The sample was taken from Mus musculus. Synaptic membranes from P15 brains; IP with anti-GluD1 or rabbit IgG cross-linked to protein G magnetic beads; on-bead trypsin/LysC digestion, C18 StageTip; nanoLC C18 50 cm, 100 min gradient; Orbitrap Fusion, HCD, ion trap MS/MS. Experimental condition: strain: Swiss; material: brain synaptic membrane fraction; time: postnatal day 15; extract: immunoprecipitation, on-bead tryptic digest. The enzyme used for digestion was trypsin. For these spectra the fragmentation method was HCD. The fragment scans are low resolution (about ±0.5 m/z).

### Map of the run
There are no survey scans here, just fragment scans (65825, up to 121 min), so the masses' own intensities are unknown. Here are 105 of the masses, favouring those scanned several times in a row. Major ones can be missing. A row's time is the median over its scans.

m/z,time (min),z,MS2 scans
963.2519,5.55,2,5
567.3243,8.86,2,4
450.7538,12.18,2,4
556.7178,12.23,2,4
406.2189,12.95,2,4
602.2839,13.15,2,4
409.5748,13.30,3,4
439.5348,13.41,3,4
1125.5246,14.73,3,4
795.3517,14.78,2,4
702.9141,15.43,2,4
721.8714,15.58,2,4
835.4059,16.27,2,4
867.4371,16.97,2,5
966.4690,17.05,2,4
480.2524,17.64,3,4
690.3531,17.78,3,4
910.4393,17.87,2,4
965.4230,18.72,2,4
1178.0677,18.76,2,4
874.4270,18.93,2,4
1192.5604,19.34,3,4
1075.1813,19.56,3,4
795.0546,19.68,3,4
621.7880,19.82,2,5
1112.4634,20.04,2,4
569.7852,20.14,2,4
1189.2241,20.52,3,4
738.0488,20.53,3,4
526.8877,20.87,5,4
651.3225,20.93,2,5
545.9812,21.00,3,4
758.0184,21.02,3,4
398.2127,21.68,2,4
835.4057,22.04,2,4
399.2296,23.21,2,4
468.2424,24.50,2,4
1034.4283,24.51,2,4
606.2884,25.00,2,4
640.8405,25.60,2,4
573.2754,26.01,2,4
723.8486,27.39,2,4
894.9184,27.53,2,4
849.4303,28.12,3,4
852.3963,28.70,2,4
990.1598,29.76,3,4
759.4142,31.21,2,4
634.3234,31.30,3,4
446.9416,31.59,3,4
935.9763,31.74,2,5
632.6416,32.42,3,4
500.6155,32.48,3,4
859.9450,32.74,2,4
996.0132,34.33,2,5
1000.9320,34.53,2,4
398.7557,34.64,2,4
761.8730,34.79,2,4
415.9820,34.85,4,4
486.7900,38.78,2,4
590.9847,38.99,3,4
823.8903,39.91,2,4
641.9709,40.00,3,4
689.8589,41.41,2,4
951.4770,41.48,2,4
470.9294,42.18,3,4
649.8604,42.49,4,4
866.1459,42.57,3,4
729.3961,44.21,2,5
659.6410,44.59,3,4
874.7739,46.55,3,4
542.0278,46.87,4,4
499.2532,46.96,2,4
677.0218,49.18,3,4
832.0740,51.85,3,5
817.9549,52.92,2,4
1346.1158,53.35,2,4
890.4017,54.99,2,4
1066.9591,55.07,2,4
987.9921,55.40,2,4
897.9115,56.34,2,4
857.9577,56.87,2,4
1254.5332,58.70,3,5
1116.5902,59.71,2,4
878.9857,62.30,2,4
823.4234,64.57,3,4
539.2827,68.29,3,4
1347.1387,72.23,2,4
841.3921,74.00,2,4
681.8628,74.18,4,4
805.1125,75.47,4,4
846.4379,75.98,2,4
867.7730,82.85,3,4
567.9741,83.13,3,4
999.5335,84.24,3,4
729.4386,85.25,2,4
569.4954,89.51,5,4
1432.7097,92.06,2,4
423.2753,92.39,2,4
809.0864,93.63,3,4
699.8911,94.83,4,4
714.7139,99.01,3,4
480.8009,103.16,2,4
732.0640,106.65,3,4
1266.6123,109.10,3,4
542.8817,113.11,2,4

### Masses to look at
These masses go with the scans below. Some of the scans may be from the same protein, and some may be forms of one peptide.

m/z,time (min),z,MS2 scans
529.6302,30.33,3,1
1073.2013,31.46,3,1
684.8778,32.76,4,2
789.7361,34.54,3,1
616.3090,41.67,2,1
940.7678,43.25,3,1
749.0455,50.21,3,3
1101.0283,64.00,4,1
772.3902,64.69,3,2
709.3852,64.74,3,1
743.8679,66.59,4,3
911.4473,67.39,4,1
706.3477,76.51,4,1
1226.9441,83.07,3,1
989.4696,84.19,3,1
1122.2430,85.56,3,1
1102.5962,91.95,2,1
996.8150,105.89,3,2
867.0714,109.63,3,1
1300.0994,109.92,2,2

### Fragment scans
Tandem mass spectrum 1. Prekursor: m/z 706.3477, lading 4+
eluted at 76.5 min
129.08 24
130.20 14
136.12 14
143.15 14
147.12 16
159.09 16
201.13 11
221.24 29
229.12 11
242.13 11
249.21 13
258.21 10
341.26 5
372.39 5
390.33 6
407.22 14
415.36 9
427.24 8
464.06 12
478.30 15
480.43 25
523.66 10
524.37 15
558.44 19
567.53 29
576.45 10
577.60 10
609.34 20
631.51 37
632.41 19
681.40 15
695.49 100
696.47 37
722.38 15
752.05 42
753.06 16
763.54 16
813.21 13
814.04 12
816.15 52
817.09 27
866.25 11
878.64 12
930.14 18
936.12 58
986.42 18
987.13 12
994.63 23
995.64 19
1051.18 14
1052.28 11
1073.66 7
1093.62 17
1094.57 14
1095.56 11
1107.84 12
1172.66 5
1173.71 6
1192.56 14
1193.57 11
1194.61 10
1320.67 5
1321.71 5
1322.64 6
Possible peptides: {"RREDSLSDSSQQLQVEELLMAMEK": 0.99}
From: Isoform 2 of ELKS/Rab6-interacting/CAST family member 1 (Erc1, Q99MI1-2)
Ions assigned:
ion	m/z
a1 or y1-H2O	129.08
y1	147.12
y2-H2O	258.21
y3-NH3	390.33
y3	407.22
b12 3+	464.06
y4	478.30
b8 2+	480.43
b10 2+	567.53
b15 3+	577.60
y5	609.34
b11 2+	631.51
b12 2+	695.49
y6	722.38
b13 2+	752.05
b14 2+	816.15
b16 2+	930.14
b17 2+	994.63
b18 2+	1051.18
y9	1093.62
y9 isotope	1094.57
b19 2+	1107.84
y10	1192.56
y10 isotope	1193.57
y11	1320.67
y11 isotope	1321.71

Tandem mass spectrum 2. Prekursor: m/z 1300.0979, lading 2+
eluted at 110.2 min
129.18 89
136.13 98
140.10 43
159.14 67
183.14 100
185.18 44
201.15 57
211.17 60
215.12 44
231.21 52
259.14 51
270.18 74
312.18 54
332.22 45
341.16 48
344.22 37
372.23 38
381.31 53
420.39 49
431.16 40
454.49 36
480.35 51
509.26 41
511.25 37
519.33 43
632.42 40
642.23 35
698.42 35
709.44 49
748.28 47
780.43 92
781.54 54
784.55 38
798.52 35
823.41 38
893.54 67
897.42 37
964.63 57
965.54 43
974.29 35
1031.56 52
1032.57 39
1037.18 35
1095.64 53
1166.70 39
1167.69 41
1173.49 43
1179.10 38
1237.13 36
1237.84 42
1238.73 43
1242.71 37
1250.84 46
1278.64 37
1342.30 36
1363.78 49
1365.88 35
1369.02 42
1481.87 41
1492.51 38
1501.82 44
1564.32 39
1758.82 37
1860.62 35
Possible peptides: {"GFGFVTMTNYDEAAMAIASLNGYR": 0.90}
From: ELAV-like protein 4 (Elavl4, Q61701) (or a close relative)
Ions assigned:
ion	m/z
immonium Y	136.13
a5	480.35
y4	509.26
y6	709.44
y7	780.43
y7 isotope	781.54
y8	893.54
y9	964.63
y9 isotope	965.54
y10	1095.64
y11	1166.70
y12	1237.84
y14	1481.87
y16	1758.82

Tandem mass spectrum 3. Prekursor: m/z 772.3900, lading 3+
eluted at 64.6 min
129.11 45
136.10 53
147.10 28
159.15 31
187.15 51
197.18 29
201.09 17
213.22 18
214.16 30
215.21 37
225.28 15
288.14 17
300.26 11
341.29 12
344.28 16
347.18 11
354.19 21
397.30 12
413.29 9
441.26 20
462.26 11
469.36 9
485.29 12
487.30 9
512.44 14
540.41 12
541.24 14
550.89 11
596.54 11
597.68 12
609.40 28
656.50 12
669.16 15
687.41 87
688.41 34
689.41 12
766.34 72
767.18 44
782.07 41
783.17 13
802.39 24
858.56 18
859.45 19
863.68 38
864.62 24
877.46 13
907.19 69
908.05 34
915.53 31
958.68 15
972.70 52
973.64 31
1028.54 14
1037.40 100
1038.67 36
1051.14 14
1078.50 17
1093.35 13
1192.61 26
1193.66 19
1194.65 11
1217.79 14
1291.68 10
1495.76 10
Possible peptides: {"ITGQSLGYGFVNYIDPKDAEK": 0.99}
From: ELAV-like protein 4 (Elavl4, Q61701) (or a close relative)
Ions assigned:
ion	m/z
y1-H2O	129.11
immonium Y	136.10
y1	147.10
a2	187.15
b2-H2O	197.18
b2	215.21
y6 2+	344.28
y3	347.18
y4	462.26
b5-H2O	469.36
b5	487.30
y6	687.41
y6 isotope	688.41
parent-H2O 3+	766.34
y7	802.39
y15 2+	858.56
b9-H2O	859.45
b16 2+	863.68
b9	877.46
y8	915.53
y17 2+	958.68
y19 2+	1051.14
y9	1078.50
y10	1192.61
y10 isotope	1193.66
y11	1291.68
y13	1495.76

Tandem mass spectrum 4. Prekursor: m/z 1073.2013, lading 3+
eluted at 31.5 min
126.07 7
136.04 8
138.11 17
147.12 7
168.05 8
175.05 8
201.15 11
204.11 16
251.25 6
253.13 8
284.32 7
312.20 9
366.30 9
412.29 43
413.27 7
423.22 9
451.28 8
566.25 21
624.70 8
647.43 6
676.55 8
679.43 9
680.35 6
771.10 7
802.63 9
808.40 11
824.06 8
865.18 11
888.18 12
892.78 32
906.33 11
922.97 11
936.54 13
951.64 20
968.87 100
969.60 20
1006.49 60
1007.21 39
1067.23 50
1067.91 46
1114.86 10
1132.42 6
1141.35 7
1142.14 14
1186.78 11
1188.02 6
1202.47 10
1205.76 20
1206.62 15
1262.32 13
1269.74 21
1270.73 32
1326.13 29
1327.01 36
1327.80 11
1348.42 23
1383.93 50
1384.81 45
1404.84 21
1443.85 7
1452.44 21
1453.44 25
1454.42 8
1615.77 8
Possible peptides: {"AEIHDLQEEHIKERQELEQTQNELTR as its M+1 isotope": 0.99}
From: Kinesin-like protein KIF3B (Kif3b, Q61771)
Ions assigned:
ion	m/z
y1	175.05
b2	201.15
a4	423.22
b4	451.28
b5	566.25
b6	679.43
b14 2+	865.18
y22 3+	922.97
b8	936.54
y15 2+	951.64
y23 3+	968.87
y24 3+	1006.49
parent-H2O 3+	1067.23
b18 2+	1114.86
y18 2+	1141.35
b10	1202.47
y19 2+	1205.76
y20 2+	1269.74
y21 2+	1326.13
y22 2+	1383.93
y23 2+	1452.44

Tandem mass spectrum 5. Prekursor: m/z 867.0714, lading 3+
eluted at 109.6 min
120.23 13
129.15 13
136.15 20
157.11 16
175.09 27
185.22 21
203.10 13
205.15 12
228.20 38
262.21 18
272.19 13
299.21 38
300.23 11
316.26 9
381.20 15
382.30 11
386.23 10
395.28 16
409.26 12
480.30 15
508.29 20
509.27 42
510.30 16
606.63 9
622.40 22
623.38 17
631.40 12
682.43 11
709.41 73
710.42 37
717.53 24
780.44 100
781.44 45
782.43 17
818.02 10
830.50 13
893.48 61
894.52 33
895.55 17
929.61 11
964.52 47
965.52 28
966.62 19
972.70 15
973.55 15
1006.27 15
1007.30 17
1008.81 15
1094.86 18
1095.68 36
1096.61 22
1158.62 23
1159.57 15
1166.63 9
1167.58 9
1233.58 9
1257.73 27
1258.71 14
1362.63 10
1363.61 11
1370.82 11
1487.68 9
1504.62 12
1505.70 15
The same neutral mass as scan 2, in a different charge state. The peaks in common include that scan's y4, y6, y7, y8, y9, y10 and y11.
Possible peptides: {"GFGFVTMTNYDEAAMAIASLNGYR": 0.99}
From: ELAV-like protein 4 (Elavl4, Q61701) (or a close relative)
Ions assigned:
ion	m/z
immonium F	120.23
immonium Y	136.15
y1-H2O	157.11
y1	175.09
b2	205.15
b3	262.21
a4	381.20
y3	395.28
b4	409.26
a5	480.30
b5	508.29
y4	509.27
y4 isotope	510.30
y5	622.40
y6	709.41
y6 isotope	710.42
b13 2+	717.53
y7	780.44
y7 isotope	781.44
y8	893.48
y8 isotope	894.52
y9	964.52
y9 isotope	965.52
y10	1095.68
y10 isotope	1096.61
y11	1166.63
b11	1233.58
b12	1362.63
b12 isotope	1363.61
b14-NH3	1487.68
b14	1504.62

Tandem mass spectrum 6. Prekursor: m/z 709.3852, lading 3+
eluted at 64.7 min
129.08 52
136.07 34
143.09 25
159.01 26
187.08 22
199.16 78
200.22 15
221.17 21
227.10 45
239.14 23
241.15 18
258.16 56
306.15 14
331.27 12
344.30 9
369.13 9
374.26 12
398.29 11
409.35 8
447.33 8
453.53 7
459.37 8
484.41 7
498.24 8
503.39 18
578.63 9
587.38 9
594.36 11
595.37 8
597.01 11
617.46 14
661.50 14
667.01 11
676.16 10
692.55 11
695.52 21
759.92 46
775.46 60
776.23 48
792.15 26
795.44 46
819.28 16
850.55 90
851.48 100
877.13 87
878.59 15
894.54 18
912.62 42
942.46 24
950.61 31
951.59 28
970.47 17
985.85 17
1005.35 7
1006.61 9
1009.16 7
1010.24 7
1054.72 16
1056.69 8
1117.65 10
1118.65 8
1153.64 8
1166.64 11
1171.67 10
Possible peptides: {"IIFSLEKELETQTGYVQK": 0.90}
From: Janus kinase and microtubule interacting protein 2 (Jakmip2, D3YXK0)
Ions assigned:
ion	m/z
y1-H2O	129.08
immonium Y	136.07
a2	199.16
b2	227.10
y2-NH3	258.16
y3 or b3	374.26
y5	594.36
y6	695.52
b14 2+	795.44
y15 2+ or b15 2+	877.13
b8-H2O	942.46
y16 2+	950.61
b9-NH3	1056.69
y10	1166.64

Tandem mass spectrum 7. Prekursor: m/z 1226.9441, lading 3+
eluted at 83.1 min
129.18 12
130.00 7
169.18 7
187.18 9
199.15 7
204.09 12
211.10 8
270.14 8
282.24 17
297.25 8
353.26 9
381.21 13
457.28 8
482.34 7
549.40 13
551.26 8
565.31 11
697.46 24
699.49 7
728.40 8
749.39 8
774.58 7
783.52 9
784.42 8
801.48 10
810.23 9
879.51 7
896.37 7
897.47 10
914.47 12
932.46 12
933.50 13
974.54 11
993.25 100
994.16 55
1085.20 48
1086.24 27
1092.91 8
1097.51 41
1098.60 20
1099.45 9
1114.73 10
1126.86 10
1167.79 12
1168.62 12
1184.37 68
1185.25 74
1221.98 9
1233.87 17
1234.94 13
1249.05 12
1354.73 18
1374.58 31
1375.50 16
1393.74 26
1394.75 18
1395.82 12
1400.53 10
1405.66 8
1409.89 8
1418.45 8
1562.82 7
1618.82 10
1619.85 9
Possible peptides: {"ENSGSSSIGIPIAVPTPSPPTAGPAPGAAPGSQYGTMTR": 0.90}
From: a variant or close relative of Abl interactor 1 (Abi1, Q8CBW3)
Ions assigned:
ion	m/z
y3 2+	204.09
b5-H2O	457.28
y10 2+	549.40
y5	565.31
y14 2+	697.46
y6	728.40
b9-H2O	801.48
y17 2+	810.23
b10-H2O	914.47
b10	932.46
y21 2+	993.25
y23 2+	1085.20
y10	1097.51
y10 isotope	1098.60
y11	1168.62
y25 2+	1184.37
y26 2+	1233.87
y29 2+	1374.58
y14	1393.74
y14 isotope	1394.75
b15	1409.89
y17	1618.82
y17 isotope	1619.85

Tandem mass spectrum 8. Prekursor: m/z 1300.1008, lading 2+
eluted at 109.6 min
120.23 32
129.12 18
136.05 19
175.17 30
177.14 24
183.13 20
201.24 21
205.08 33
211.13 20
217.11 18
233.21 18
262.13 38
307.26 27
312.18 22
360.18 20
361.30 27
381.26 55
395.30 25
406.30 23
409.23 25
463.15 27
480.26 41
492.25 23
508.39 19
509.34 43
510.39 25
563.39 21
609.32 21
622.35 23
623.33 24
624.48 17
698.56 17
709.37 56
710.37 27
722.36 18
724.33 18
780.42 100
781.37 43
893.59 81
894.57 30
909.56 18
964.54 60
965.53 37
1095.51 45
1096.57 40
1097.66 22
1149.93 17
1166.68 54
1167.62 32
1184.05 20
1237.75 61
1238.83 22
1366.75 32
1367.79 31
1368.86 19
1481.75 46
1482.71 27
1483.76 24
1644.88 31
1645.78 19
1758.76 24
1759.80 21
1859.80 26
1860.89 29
The same neutral mass as scan 5, at another charge and at about the same time. Recurring here: that scan's y4, y5, y6, y7, y8, y9, y10 and y11.
Possible peptides: {"GFGFVTMTNYDEAAMAIASLNGYR": 0.99}
From: ELAV-like protein 4 (Elavl4, Q61701) (or a close relative)
Ions assigned:
ion	m/z
immonium F	120.23
immonium Y	136.05
y1	175.17
a2	177.14
b2	205.08
b3	262.13
a4	381.26
y3	395.30
b4	409.23
a5	480.26
y4-NH3	492.25
b5	508.39
y4	509.34
b6	609.32
y5	622.35
y6	709.37
y6 isotope	710.37
b7-H2O	722.36
y7	780.42
y7 isotope	781.37
y8	893.59
y8 isotope	894.57
y9	964.54
y9 isotope	965.53
y10	1095.51
y10 isotope	1096.57
y11	1166.68
y11 isotope	1167.62
y12	1237.75
y12 isotope	1238.83
y13	1366.75
y13 isotope	1367.79
y14	1481.75
y14 isotope	1482.71
y15	1644.88
y15 isotope	1645.78
y16	1758.76
y16 isotope	1759.80
y17	1859.80
y17 isotope	1860.89

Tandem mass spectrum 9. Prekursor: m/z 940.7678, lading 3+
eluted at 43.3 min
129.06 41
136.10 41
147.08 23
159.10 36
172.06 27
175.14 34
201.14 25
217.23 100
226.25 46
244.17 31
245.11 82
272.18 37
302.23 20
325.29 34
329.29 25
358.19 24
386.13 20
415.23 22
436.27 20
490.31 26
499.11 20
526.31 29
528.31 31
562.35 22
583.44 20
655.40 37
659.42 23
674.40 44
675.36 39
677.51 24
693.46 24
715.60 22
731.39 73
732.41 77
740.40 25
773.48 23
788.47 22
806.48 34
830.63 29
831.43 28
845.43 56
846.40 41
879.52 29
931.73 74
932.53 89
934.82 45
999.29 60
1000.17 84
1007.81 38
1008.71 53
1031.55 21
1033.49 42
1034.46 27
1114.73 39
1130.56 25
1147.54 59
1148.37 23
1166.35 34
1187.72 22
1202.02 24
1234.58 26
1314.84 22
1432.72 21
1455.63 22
Possible peptides: {"MIISTMEPQVSNGPTSNTSNGPSSNNR": 0.99}
From: ELAV-like protein 4 (Elavl4, Q61701)
Ions assigned:
ion	m/z
y1	175.14
a2	217.23
b2	245.11
y2-NH3	272.18
b3	358.19
y3-NH3	386.13
y4	490.31
b5-H2O	528.31
b6-H2O or y13-H2O 2+	659.42
y6	674.40
b6	677.51
y7	731.39
b7-H2O	788.47
b7	806.48
y8	845.43
y9	932.53
parent-H2O 3+	934.82
y20 2+	1007.81
b9	1031.55
y10	1033.49
y10 isotope	1034.46
b10	1130.56
y11	1147.54
y11 isotope	1148.37
b23 2+	1166.35
y12	1234.58
b26-H2O 2+	1314.84
y14	1432.72

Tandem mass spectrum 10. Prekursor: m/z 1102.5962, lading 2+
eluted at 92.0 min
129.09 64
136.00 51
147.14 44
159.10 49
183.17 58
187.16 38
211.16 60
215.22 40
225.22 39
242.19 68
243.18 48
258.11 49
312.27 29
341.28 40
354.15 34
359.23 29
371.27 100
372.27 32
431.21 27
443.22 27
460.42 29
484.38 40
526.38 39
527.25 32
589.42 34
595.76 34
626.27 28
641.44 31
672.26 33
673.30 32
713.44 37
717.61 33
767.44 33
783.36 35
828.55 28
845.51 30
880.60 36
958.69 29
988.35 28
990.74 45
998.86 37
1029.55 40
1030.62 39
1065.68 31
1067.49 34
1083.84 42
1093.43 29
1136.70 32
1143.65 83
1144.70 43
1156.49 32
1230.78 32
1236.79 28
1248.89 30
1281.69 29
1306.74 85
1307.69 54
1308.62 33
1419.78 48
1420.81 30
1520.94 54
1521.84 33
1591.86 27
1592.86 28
Possible peptides: {"IQELEATLYNALQQETVIK": 0.99}
From: Janus kinase and microtubule interacting protein 2 (Jakmip2, D3YXK0)
Ions assigned:
ion	m/z
y1-H2O	129.09
immonium Y	136.00
y1	147.14
b2	242.19
y3-H2O	341.28
b3-NH3	354.15
y3	359.23
b3	371.27
b3 isotope	372.27
y4-NH3	443.22
y4	460.42
b4	484.38
y5	589.42
b7-H2O	767.44
y7-NH3	828.55
y7	845.51
b8-H2O	880.60
y8	958.69
y9	1029.55
parent-H2O 2+	1093.43
y10	1143.65
y10 isotope	1144.70
y11	1306.74
y11 isotope	1307.69
y12	1419.78
y12 isotope	1420.81
y13	1520.94
y13 isotope	1521.84
y14	1591.86
y14 isotope	1592.86

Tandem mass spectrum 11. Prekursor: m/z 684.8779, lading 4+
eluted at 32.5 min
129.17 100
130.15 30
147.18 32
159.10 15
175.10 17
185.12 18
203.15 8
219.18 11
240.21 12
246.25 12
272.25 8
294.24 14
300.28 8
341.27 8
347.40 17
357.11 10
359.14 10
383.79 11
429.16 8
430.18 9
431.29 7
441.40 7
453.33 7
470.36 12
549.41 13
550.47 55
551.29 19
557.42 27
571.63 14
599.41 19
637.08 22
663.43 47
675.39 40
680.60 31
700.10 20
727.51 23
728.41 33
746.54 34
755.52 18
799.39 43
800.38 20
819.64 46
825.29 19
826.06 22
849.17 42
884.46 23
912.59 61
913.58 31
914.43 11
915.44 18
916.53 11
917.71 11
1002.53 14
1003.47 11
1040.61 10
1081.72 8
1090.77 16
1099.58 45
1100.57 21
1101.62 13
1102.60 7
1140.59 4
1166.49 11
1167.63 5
Possible peptides: {"RIEAEEAIKGLNGQKPSGATEPITVK": 0.99}
From: ELAV-like protein 4 (Elavl4, Q61701)
Ions assigned:
ion	m/z
a1 or y1-H2O	129.17
y1	147.18
y2	246.25
b5 2+	300.28
y3	347.40
b4-NH3	453.33
b4	470.36
b10 2+	549.41
y11 2+	550.47
y5	557.42
b5	599.41
parent-H2O 4+	680.60
b21 3+	727.51
b6	728.41
b14-H2O 2+	746.54
b7	799.39
b7 isotope	800.38
b15 2+	819.64
y17 2+	849.17
b8	912.59
b8 isotope	913.58
y9	915.44
y9 isotope	916.53
y10	1002.53
y10 isotope	1003.47
b9	1040.61
b21 2+	1090.77
y11	1099.58
y11 isotope	1100.57

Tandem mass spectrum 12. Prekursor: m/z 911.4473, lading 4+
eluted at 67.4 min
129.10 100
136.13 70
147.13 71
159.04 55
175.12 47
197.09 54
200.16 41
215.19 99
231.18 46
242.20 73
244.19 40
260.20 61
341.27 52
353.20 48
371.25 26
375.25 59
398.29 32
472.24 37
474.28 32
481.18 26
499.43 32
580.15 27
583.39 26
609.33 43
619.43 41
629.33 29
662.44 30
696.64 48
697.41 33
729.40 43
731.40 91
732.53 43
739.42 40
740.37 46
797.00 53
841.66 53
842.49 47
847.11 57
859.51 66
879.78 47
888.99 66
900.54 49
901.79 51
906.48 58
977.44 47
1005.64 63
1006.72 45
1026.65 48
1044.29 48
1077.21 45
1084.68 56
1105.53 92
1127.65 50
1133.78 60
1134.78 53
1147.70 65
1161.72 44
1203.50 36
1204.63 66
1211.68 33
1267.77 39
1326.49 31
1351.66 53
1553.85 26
Possible peptides: {"EIQQQMESRDEETLELKETYTSLQQEVDIK as its M+2 isotope": 0.90}
From: Kinesin-like protein KIF3B (Kif3b, Q61771)
Ions assigned:
ion	m/z
y1-H2O	129.10
immonium Y	136.13
y1	147.13
a2	215.19
y2-H2O	242.20
y2	260.20
b3-H2O	353.20
b3	371.25
y3	375.25
y4	474.28
b4-H2O	481.18
b5-H2O	609.33
y11 2+	662.44
y6	731.40
y6 isotope	732.53
y7	859.51
parent-H2O 4+	906.48
y25 3+	1005.64
y28 3+ or y19 2+	1133.78
y13	1553.85

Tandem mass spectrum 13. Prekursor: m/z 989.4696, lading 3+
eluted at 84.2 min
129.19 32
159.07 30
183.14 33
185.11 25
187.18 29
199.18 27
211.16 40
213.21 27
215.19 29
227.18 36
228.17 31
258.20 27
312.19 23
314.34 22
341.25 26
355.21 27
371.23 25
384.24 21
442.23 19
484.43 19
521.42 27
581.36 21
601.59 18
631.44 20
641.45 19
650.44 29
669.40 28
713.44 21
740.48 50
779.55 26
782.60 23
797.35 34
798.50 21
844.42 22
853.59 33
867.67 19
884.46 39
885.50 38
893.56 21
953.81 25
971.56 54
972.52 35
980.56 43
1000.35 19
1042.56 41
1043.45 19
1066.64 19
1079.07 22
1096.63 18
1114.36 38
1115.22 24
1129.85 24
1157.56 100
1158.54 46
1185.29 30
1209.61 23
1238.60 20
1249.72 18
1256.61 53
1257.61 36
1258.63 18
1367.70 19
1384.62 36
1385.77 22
Possible peptides: {"VQAALDAALQDEDEIQVDASSFESTASR": 0.99}
From: Kinesin-like protein KIF3B (Kif3b, Q61771)
Ions assigned:
ion	m/z
b2-NH3	211.16
y5	521.42
b6-NH3	581.36
a7	641.45
y6	650.44
b7	669.40
b8	740.48
y7	797.35
y7 isotope	798.50
b9	853.59
y8	884.46
y9	971.56
y9 isotope	972.52
y10	1042.56
y10 isotope	1043.45
b11	1096.63
y20 2+	1114.36
y11	1157.56
y11 isotope	1158.54
y22 2+	1185.29
y12-H2O	1238.60
y12	1256.61
y12 isotope	1257.61
y13-NH3	1367.70
y13	1384.62
y13 isotope	1385.77

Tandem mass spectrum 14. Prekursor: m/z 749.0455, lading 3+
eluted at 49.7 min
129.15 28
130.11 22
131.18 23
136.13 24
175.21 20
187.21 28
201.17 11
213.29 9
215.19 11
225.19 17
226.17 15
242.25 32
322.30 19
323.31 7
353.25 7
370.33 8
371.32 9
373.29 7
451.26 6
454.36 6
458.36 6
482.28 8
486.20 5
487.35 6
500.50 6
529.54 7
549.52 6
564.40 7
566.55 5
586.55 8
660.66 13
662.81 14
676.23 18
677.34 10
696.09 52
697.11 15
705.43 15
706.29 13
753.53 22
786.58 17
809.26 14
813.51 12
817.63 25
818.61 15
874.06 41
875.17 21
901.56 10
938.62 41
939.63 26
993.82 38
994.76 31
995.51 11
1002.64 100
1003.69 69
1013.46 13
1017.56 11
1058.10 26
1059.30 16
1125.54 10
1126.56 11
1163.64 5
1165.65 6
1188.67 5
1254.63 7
Possible peptides: {"LQQELQDARDQNELLEFR": 0.99}
From: Janus kinase and microtubule interacting protein 2 (Jakmip2, D3YXK0)
Ions assigned:
ion	m/z
y1	175.21
b2-NH3	225.19
b2	242.25
y2	322.30
b3-NH3	353.25
b3	370.33
y3	451.26
b4-NH3	482.28
y4	564.40
y10 2+	660.66
y11 2+	696.09
y12 2+	753.53
y13 2+	817.63
y14 2+	874.06
y15 2+	938.62
y16-H2O 2+	993.82
y16 2+	1002.64
y9	1163.64

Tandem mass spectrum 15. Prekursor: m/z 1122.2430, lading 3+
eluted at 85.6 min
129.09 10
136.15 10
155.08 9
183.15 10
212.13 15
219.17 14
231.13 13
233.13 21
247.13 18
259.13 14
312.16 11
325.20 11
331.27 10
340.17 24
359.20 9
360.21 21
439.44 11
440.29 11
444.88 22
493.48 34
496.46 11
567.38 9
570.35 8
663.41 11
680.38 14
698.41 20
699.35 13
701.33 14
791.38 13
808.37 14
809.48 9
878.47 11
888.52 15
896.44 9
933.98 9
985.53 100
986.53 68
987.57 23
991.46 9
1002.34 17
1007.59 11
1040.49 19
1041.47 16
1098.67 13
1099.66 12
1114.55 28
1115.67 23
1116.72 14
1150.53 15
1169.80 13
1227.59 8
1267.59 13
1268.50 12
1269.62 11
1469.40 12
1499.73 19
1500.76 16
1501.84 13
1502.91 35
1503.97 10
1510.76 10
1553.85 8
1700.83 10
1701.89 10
Possible peptides: {"EARFPGQNTLPGDGLFPLNNQLPPPSSTFPR": 0.90}
From: Disks large-associated protein 4 (Dlgap4, B1AZP2)
Ions assigned:
ion	m/z
b2-H2O	183.15
b3-NH3	340.17
y8 2+	444.88
y9 2+	493.48
y7	791.38
y8	888.52
y9	985.53
y9 isotope	986.53
y18 2+	991.46
y10	1098.67
y10 isotope	1099.66
b10	1114.55
b10 isotope	1115.67
b15	1553.85
b16	1700.83
b16 isotope	1701.89

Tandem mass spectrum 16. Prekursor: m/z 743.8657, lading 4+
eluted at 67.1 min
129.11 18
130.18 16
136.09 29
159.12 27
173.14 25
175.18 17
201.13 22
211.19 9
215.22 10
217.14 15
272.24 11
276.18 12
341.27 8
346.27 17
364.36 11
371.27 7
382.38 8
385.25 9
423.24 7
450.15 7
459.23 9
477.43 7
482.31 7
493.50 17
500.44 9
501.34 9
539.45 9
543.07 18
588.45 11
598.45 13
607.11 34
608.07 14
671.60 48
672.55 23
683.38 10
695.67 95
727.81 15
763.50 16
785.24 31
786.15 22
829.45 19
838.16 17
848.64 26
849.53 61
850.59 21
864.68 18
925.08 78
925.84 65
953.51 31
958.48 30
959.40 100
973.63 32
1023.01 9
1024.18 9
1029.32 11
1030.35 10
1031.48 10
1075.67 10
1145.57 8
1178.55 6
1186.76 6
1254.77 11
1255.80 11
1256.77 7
Possible peptides: unknown

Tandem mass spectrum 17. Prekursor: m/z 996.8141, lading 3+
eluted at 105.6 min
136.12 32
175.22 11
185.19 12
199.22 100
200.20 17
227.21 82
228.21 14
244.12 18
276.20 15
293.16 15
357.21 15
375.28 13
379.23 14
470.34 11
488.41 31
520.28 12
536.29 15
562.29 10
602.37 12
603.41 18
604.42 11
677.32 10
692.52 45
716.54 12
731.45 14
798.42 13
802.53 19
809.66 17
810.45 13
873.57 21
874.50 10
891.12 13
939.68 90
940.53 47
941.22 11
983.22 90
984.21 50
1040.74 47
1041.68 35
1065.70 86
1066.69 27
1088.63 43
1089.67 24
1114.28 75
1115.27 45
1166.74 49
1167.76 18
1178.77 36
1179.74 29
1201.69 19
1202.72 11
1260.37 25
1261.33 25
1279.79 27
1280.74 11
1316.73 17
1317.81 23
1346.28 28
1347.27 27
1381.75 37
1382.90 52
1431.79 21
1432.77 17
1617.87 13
Possible peptides: {"ILAGDYEFDSPYWDDISQAAKDLVTR": 0.99}
From: CaM kinase-like vesicle-associated protein (Camkv, Q3UHL1)
Ions assigned:
ion	m/z
immonium Y	136.12
y1	175.22
a2	199.22
b2	227.21
y2	276.20
y3-H2O	357.21
y3	375.28
b5	470.34
y4	488.41
y5	603.41
y13 2+	716.54
y6	731.45
y7	802.53
y14 2+	809.66
y8	873.57
y8 isotope	874.50
y15 2+	891.12
y16 2+	939.68
y17 2+	983.22
y18 2+	1040.74
y10	1088.63
y10 isotope	1089.67
y19 2+	1114.28
y20 2+	1178.77
y11	1201.69
y11 isotope	1202.72
y21 2+	1260.37
y12	1316.73
y22 2+	1317.81
y23 2+	1346.28
y24 2+	1381.75
y13	1431.79
y13 isotope	1432.77
y14	1617.87

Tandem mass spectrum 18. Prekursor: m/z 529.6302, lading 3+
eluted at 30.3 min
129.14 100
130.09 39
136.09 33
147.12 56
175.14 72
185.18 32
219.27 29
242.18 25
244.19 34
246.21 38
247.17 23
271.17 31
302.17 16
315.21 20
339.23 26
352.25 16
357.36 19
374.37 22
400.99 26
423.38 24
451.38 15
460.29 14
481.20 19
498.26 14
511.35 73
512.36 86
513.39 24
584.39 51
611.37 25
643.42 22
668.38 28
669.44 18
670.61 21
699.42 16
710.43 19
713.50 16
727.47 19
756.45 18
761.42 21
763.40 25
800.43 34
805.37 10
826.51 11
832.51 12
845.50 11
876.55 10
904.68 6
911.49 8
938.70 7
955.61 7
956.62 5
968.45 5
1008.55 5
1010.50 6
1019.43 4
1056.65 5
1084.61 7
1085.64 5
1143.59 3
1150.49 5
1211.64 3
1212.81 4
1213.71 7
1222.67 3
Possible peptides: {"VFQKEEIEPLQVK": 0.99}
From: Dystonin (Dst, Q91ZU6)
Ions assigned:
ion	m/z
y1-H2O	129.14
y1	147.12
a2	219.27
y4 2+	244.19
y2	246.21
y6 2+	357.36
y3	374.37
y5	584.39
y6	713.50
b6	761.42
y7	826.51
y8	955.61
y8 isotope	956.62
y9	1084.61
y9 isotope	1085.64
y10	1212.81
b10	1213.71

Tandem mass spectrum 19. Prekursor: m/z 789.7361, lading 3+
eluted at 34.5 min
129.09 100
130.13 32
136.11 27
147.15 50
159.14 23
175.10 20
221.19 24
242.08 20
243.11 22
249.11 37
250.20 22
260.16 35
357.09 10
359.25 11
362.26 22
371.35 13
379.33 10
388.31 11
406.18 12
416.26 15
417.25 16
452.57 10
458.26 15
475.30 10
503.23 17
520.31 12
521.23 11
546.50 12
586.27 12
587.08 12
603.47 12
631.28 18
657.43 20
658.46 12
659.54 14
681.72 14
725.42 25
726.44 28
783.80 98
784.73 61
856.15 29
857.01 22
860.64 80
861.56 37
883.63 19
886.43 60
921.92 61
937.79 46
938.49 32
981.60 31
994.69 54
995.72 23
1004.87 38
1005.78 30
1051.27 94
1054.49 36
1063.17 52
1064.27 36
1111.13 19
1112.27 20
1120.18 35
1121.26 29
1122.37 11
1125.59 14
Possible peptides: {"KNYNQPSEVTDRYDLGQVIK": 0.99}
From: CaM kinase-like vesicle-associated protein (Camkv, Q3UHL1)
Ions assigned:
ion	m/z
y1-H2O	129.09
immonium Y	136.11
y1	147.15
b2	243.11
y2	260.16
y3	359.25
b3	406.18
b4-NH3	503.23
b4	520.31
y9 2+	546.50
b5-NH3	631.28
y6	657.43
parent-H2O 3+	783.80
b14 2+	856.15
y15 2+	860.64
y17 2+	981.60
b17 2+	1004.87
b18 2+	1054.49
y18 2+	1063.17
b19 2+ or y19-H2O 2+	1111.13
y19 2+	1120.18

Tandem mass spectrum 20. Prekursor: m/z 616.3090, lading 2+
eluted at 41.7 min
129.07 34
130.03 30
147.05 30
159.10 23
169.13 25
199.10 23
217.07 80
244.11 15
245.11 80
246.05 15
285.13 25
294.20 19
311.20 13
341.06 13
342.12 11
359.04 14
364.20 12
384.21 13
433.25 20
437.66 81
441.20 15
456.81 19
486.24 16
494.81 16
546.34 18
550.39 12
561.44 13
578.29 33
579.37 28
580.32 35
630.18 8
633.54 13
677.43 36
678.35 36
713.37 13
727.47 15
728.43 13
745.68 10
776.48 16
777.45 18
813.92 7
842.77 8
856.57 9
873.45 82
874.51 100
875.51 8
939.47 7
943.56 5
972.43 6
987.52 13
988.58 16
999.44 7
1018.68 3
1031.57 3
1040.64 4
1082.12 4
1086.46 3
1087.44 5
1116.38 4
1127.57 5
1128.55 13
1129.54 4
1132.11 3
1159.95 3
Possible peptides: {"DEMRTLAGNPK": 0.99}
From: SH3 domain-binding glutamic acid-rich-like protein 3 (Sh3bgrl3, Q91VW3)
Ions assigned:
ion	m/z
y1-H2O	129.07
y1	147.05
a2	217.07
y2	244.11
b2	245.11
b8 2+	437.66
y5	486.24
y8	856.57
b8	874.51
b8 isotope	875.51
y9	987.52
b9	988.58

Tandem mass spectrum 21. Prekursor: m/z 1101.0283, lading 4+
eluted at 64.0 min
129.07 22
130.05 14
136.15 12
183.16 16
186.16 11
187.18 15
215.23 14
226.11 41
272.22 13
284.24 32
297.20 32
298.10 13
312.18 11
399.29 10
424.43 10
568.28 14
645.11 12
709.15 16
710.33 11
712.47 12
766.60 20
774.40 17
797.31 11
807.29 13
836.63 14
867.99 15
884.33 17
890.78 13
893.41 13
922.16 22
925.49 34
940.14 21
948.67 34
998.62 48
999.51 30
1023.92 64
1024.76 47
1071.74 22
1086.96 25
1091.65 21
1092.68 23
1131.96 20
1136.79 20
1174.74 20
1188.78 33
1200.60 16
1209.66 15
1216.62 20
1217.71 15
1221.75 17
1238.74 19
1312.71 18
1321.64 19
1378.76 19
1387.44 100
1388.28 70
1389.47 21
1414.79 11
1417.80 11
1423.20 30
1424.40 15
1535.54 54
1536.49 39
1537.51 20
Possible peptides: {"QISIDESENAELPQAPEAENSTEQELEPSPPLRQLEDHK as its M+3 isotope": 0.30, "QISIDESENAELPQAPEAEN[Deamidated]STEQELEPSPPLRQLEDHK as its M+2 isotope": 0.25, "QISIDESENAELPQAPEAENSTEQELEPSPPLRQ[Deamidated]LEDHK as its M+2 isotope": 0.20, "QISIDESENAELPQAPEAENSTEQ[Deamidated]ELEPSPPLRQLEDHK as its M+2 isotope": 0.10}
A deamidated peptide is hard to tell from a heavier isotope of the unmodified one.
From: Inositol 1,4,5-trisphosphate-gated calcium channel ITPR1 (Itpr1, P11881)
Ions assigned (top candidate):
ion	m/z
y1-H2O	129.07
y2	284.24
b3-NH3	312.18
y3	399.29
b4-H2O	424.43
y9 2+	568.28
y12 2+	709.15
b8-H2O	884.33
y7	925.49
b9-H2O	998.62
b9-H2O isotope	999.51
y27 3+	1023.92
y32 3+	1209.66
b11	1216.62
b11 isotope	1217.71
y21 2+	1238.74
b12-NH3	1312.71
y24 2+	1387.44
y27 2+	1535.54

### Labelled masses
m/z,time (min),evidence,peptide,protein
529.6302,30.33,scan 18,VFQKEEIEPLQVK,Dst
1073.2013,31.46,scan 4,AEIHDLQEEHIKERQELEQTQNELTR as its M+1 isotope,Kif3b
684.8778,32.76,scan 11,RIEAEEAIKGLNGQKPSGATEPITVK,Elavl4
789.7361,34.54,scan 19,KNYNQPSEVTDRYDLGQVIK,Camkv
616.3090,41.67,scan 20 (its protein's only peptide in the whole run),DEMRTLAGNPK,Sh3bgrl3 (rests on one peptide)
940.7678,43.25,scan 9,MIISTMEPQVSNGPTSNTSNGPSSNNR,Elavl4
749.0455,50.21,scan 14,LQQELQDARDQNELLEFR,Jakmip2
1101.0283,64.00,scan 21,QISIDESENAELPQAPEAENSTEQELEPSPPLRQLEDHK as its M+3 isotope (uncertain),Itpr1
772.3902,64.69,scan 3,ITGQSLGYGFVNYIDPKDAEK,Elavl4 (or a close relative)
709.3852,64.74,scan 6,IIFSLEKELETQTGYVQK,Jakmip2
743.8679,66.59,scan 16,unlabelled,-
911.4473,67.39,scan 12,EIQQQMESRDEETLELKETYTSLQQEVDIK as its M+2 isotope,Kif3b
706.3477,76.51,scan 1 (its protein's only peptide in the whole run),RREDSLSDSSQQLQVEELLMAMEK,Erc1 (rests on one peptide)
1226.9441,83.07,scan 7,ENSGSSSIGIPIAVPTPSPPTAGPAPGAAPGSQYGTMTR,a variant or close relative of Abi1
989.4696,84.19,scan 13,VQAALDAALQDEDEIQVDASSFESTASR,Kif3b
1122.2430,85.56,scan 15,EARFPGQNTLPGDGLFPLNNQLPPPSSTFPR,Dlgap4
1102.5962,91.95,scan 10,IQELEATLYNALQQETVIK,Jakmip2
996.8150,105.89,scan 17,ILAGDYEFDSPYWDDISQAAKDLVTR,Camkv
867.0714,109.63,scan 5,GFGFVTMTNYDEAAMAIASLNGYR,Elavl4 (or a close relative)
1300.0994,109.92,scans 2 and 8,GFGFVTMTNYDEAAMAIASLNGYR,Elavl4 (or a close relative)

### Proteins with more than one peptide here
- Scans 2, 3, 5, 8, 9 and 11: 4 peptides of ELAV-like protein 4 (Elavl4, Q61701). These scans cover residues 8-34, 87-107, 188-213 and 344-367 of its 385 residues. 2 of the peptides could also come from a close relative.
- Scans 4, 12 and 13: 3 peptides of Kinesin-like protein KIF3B (Kif3b, Q61771). These scans cover residues 508-537, 553-578 and 684-711 of its 747 residues.
- Scans 6, 10 and 14: 3 peptides of Janus kinase and microtubule interacting protein 2 (Jakmip2, D3YXK0). These scans cover residues 219-236, 570-587 and 716-734 of its 820 residues.
- Scans 17 and 19: 2 peptides of CaM kinase-like vesicle-associated protein (Camkv, Q3UHL1). These scans cover residues 12-31 and 240-265 of its 512 residues.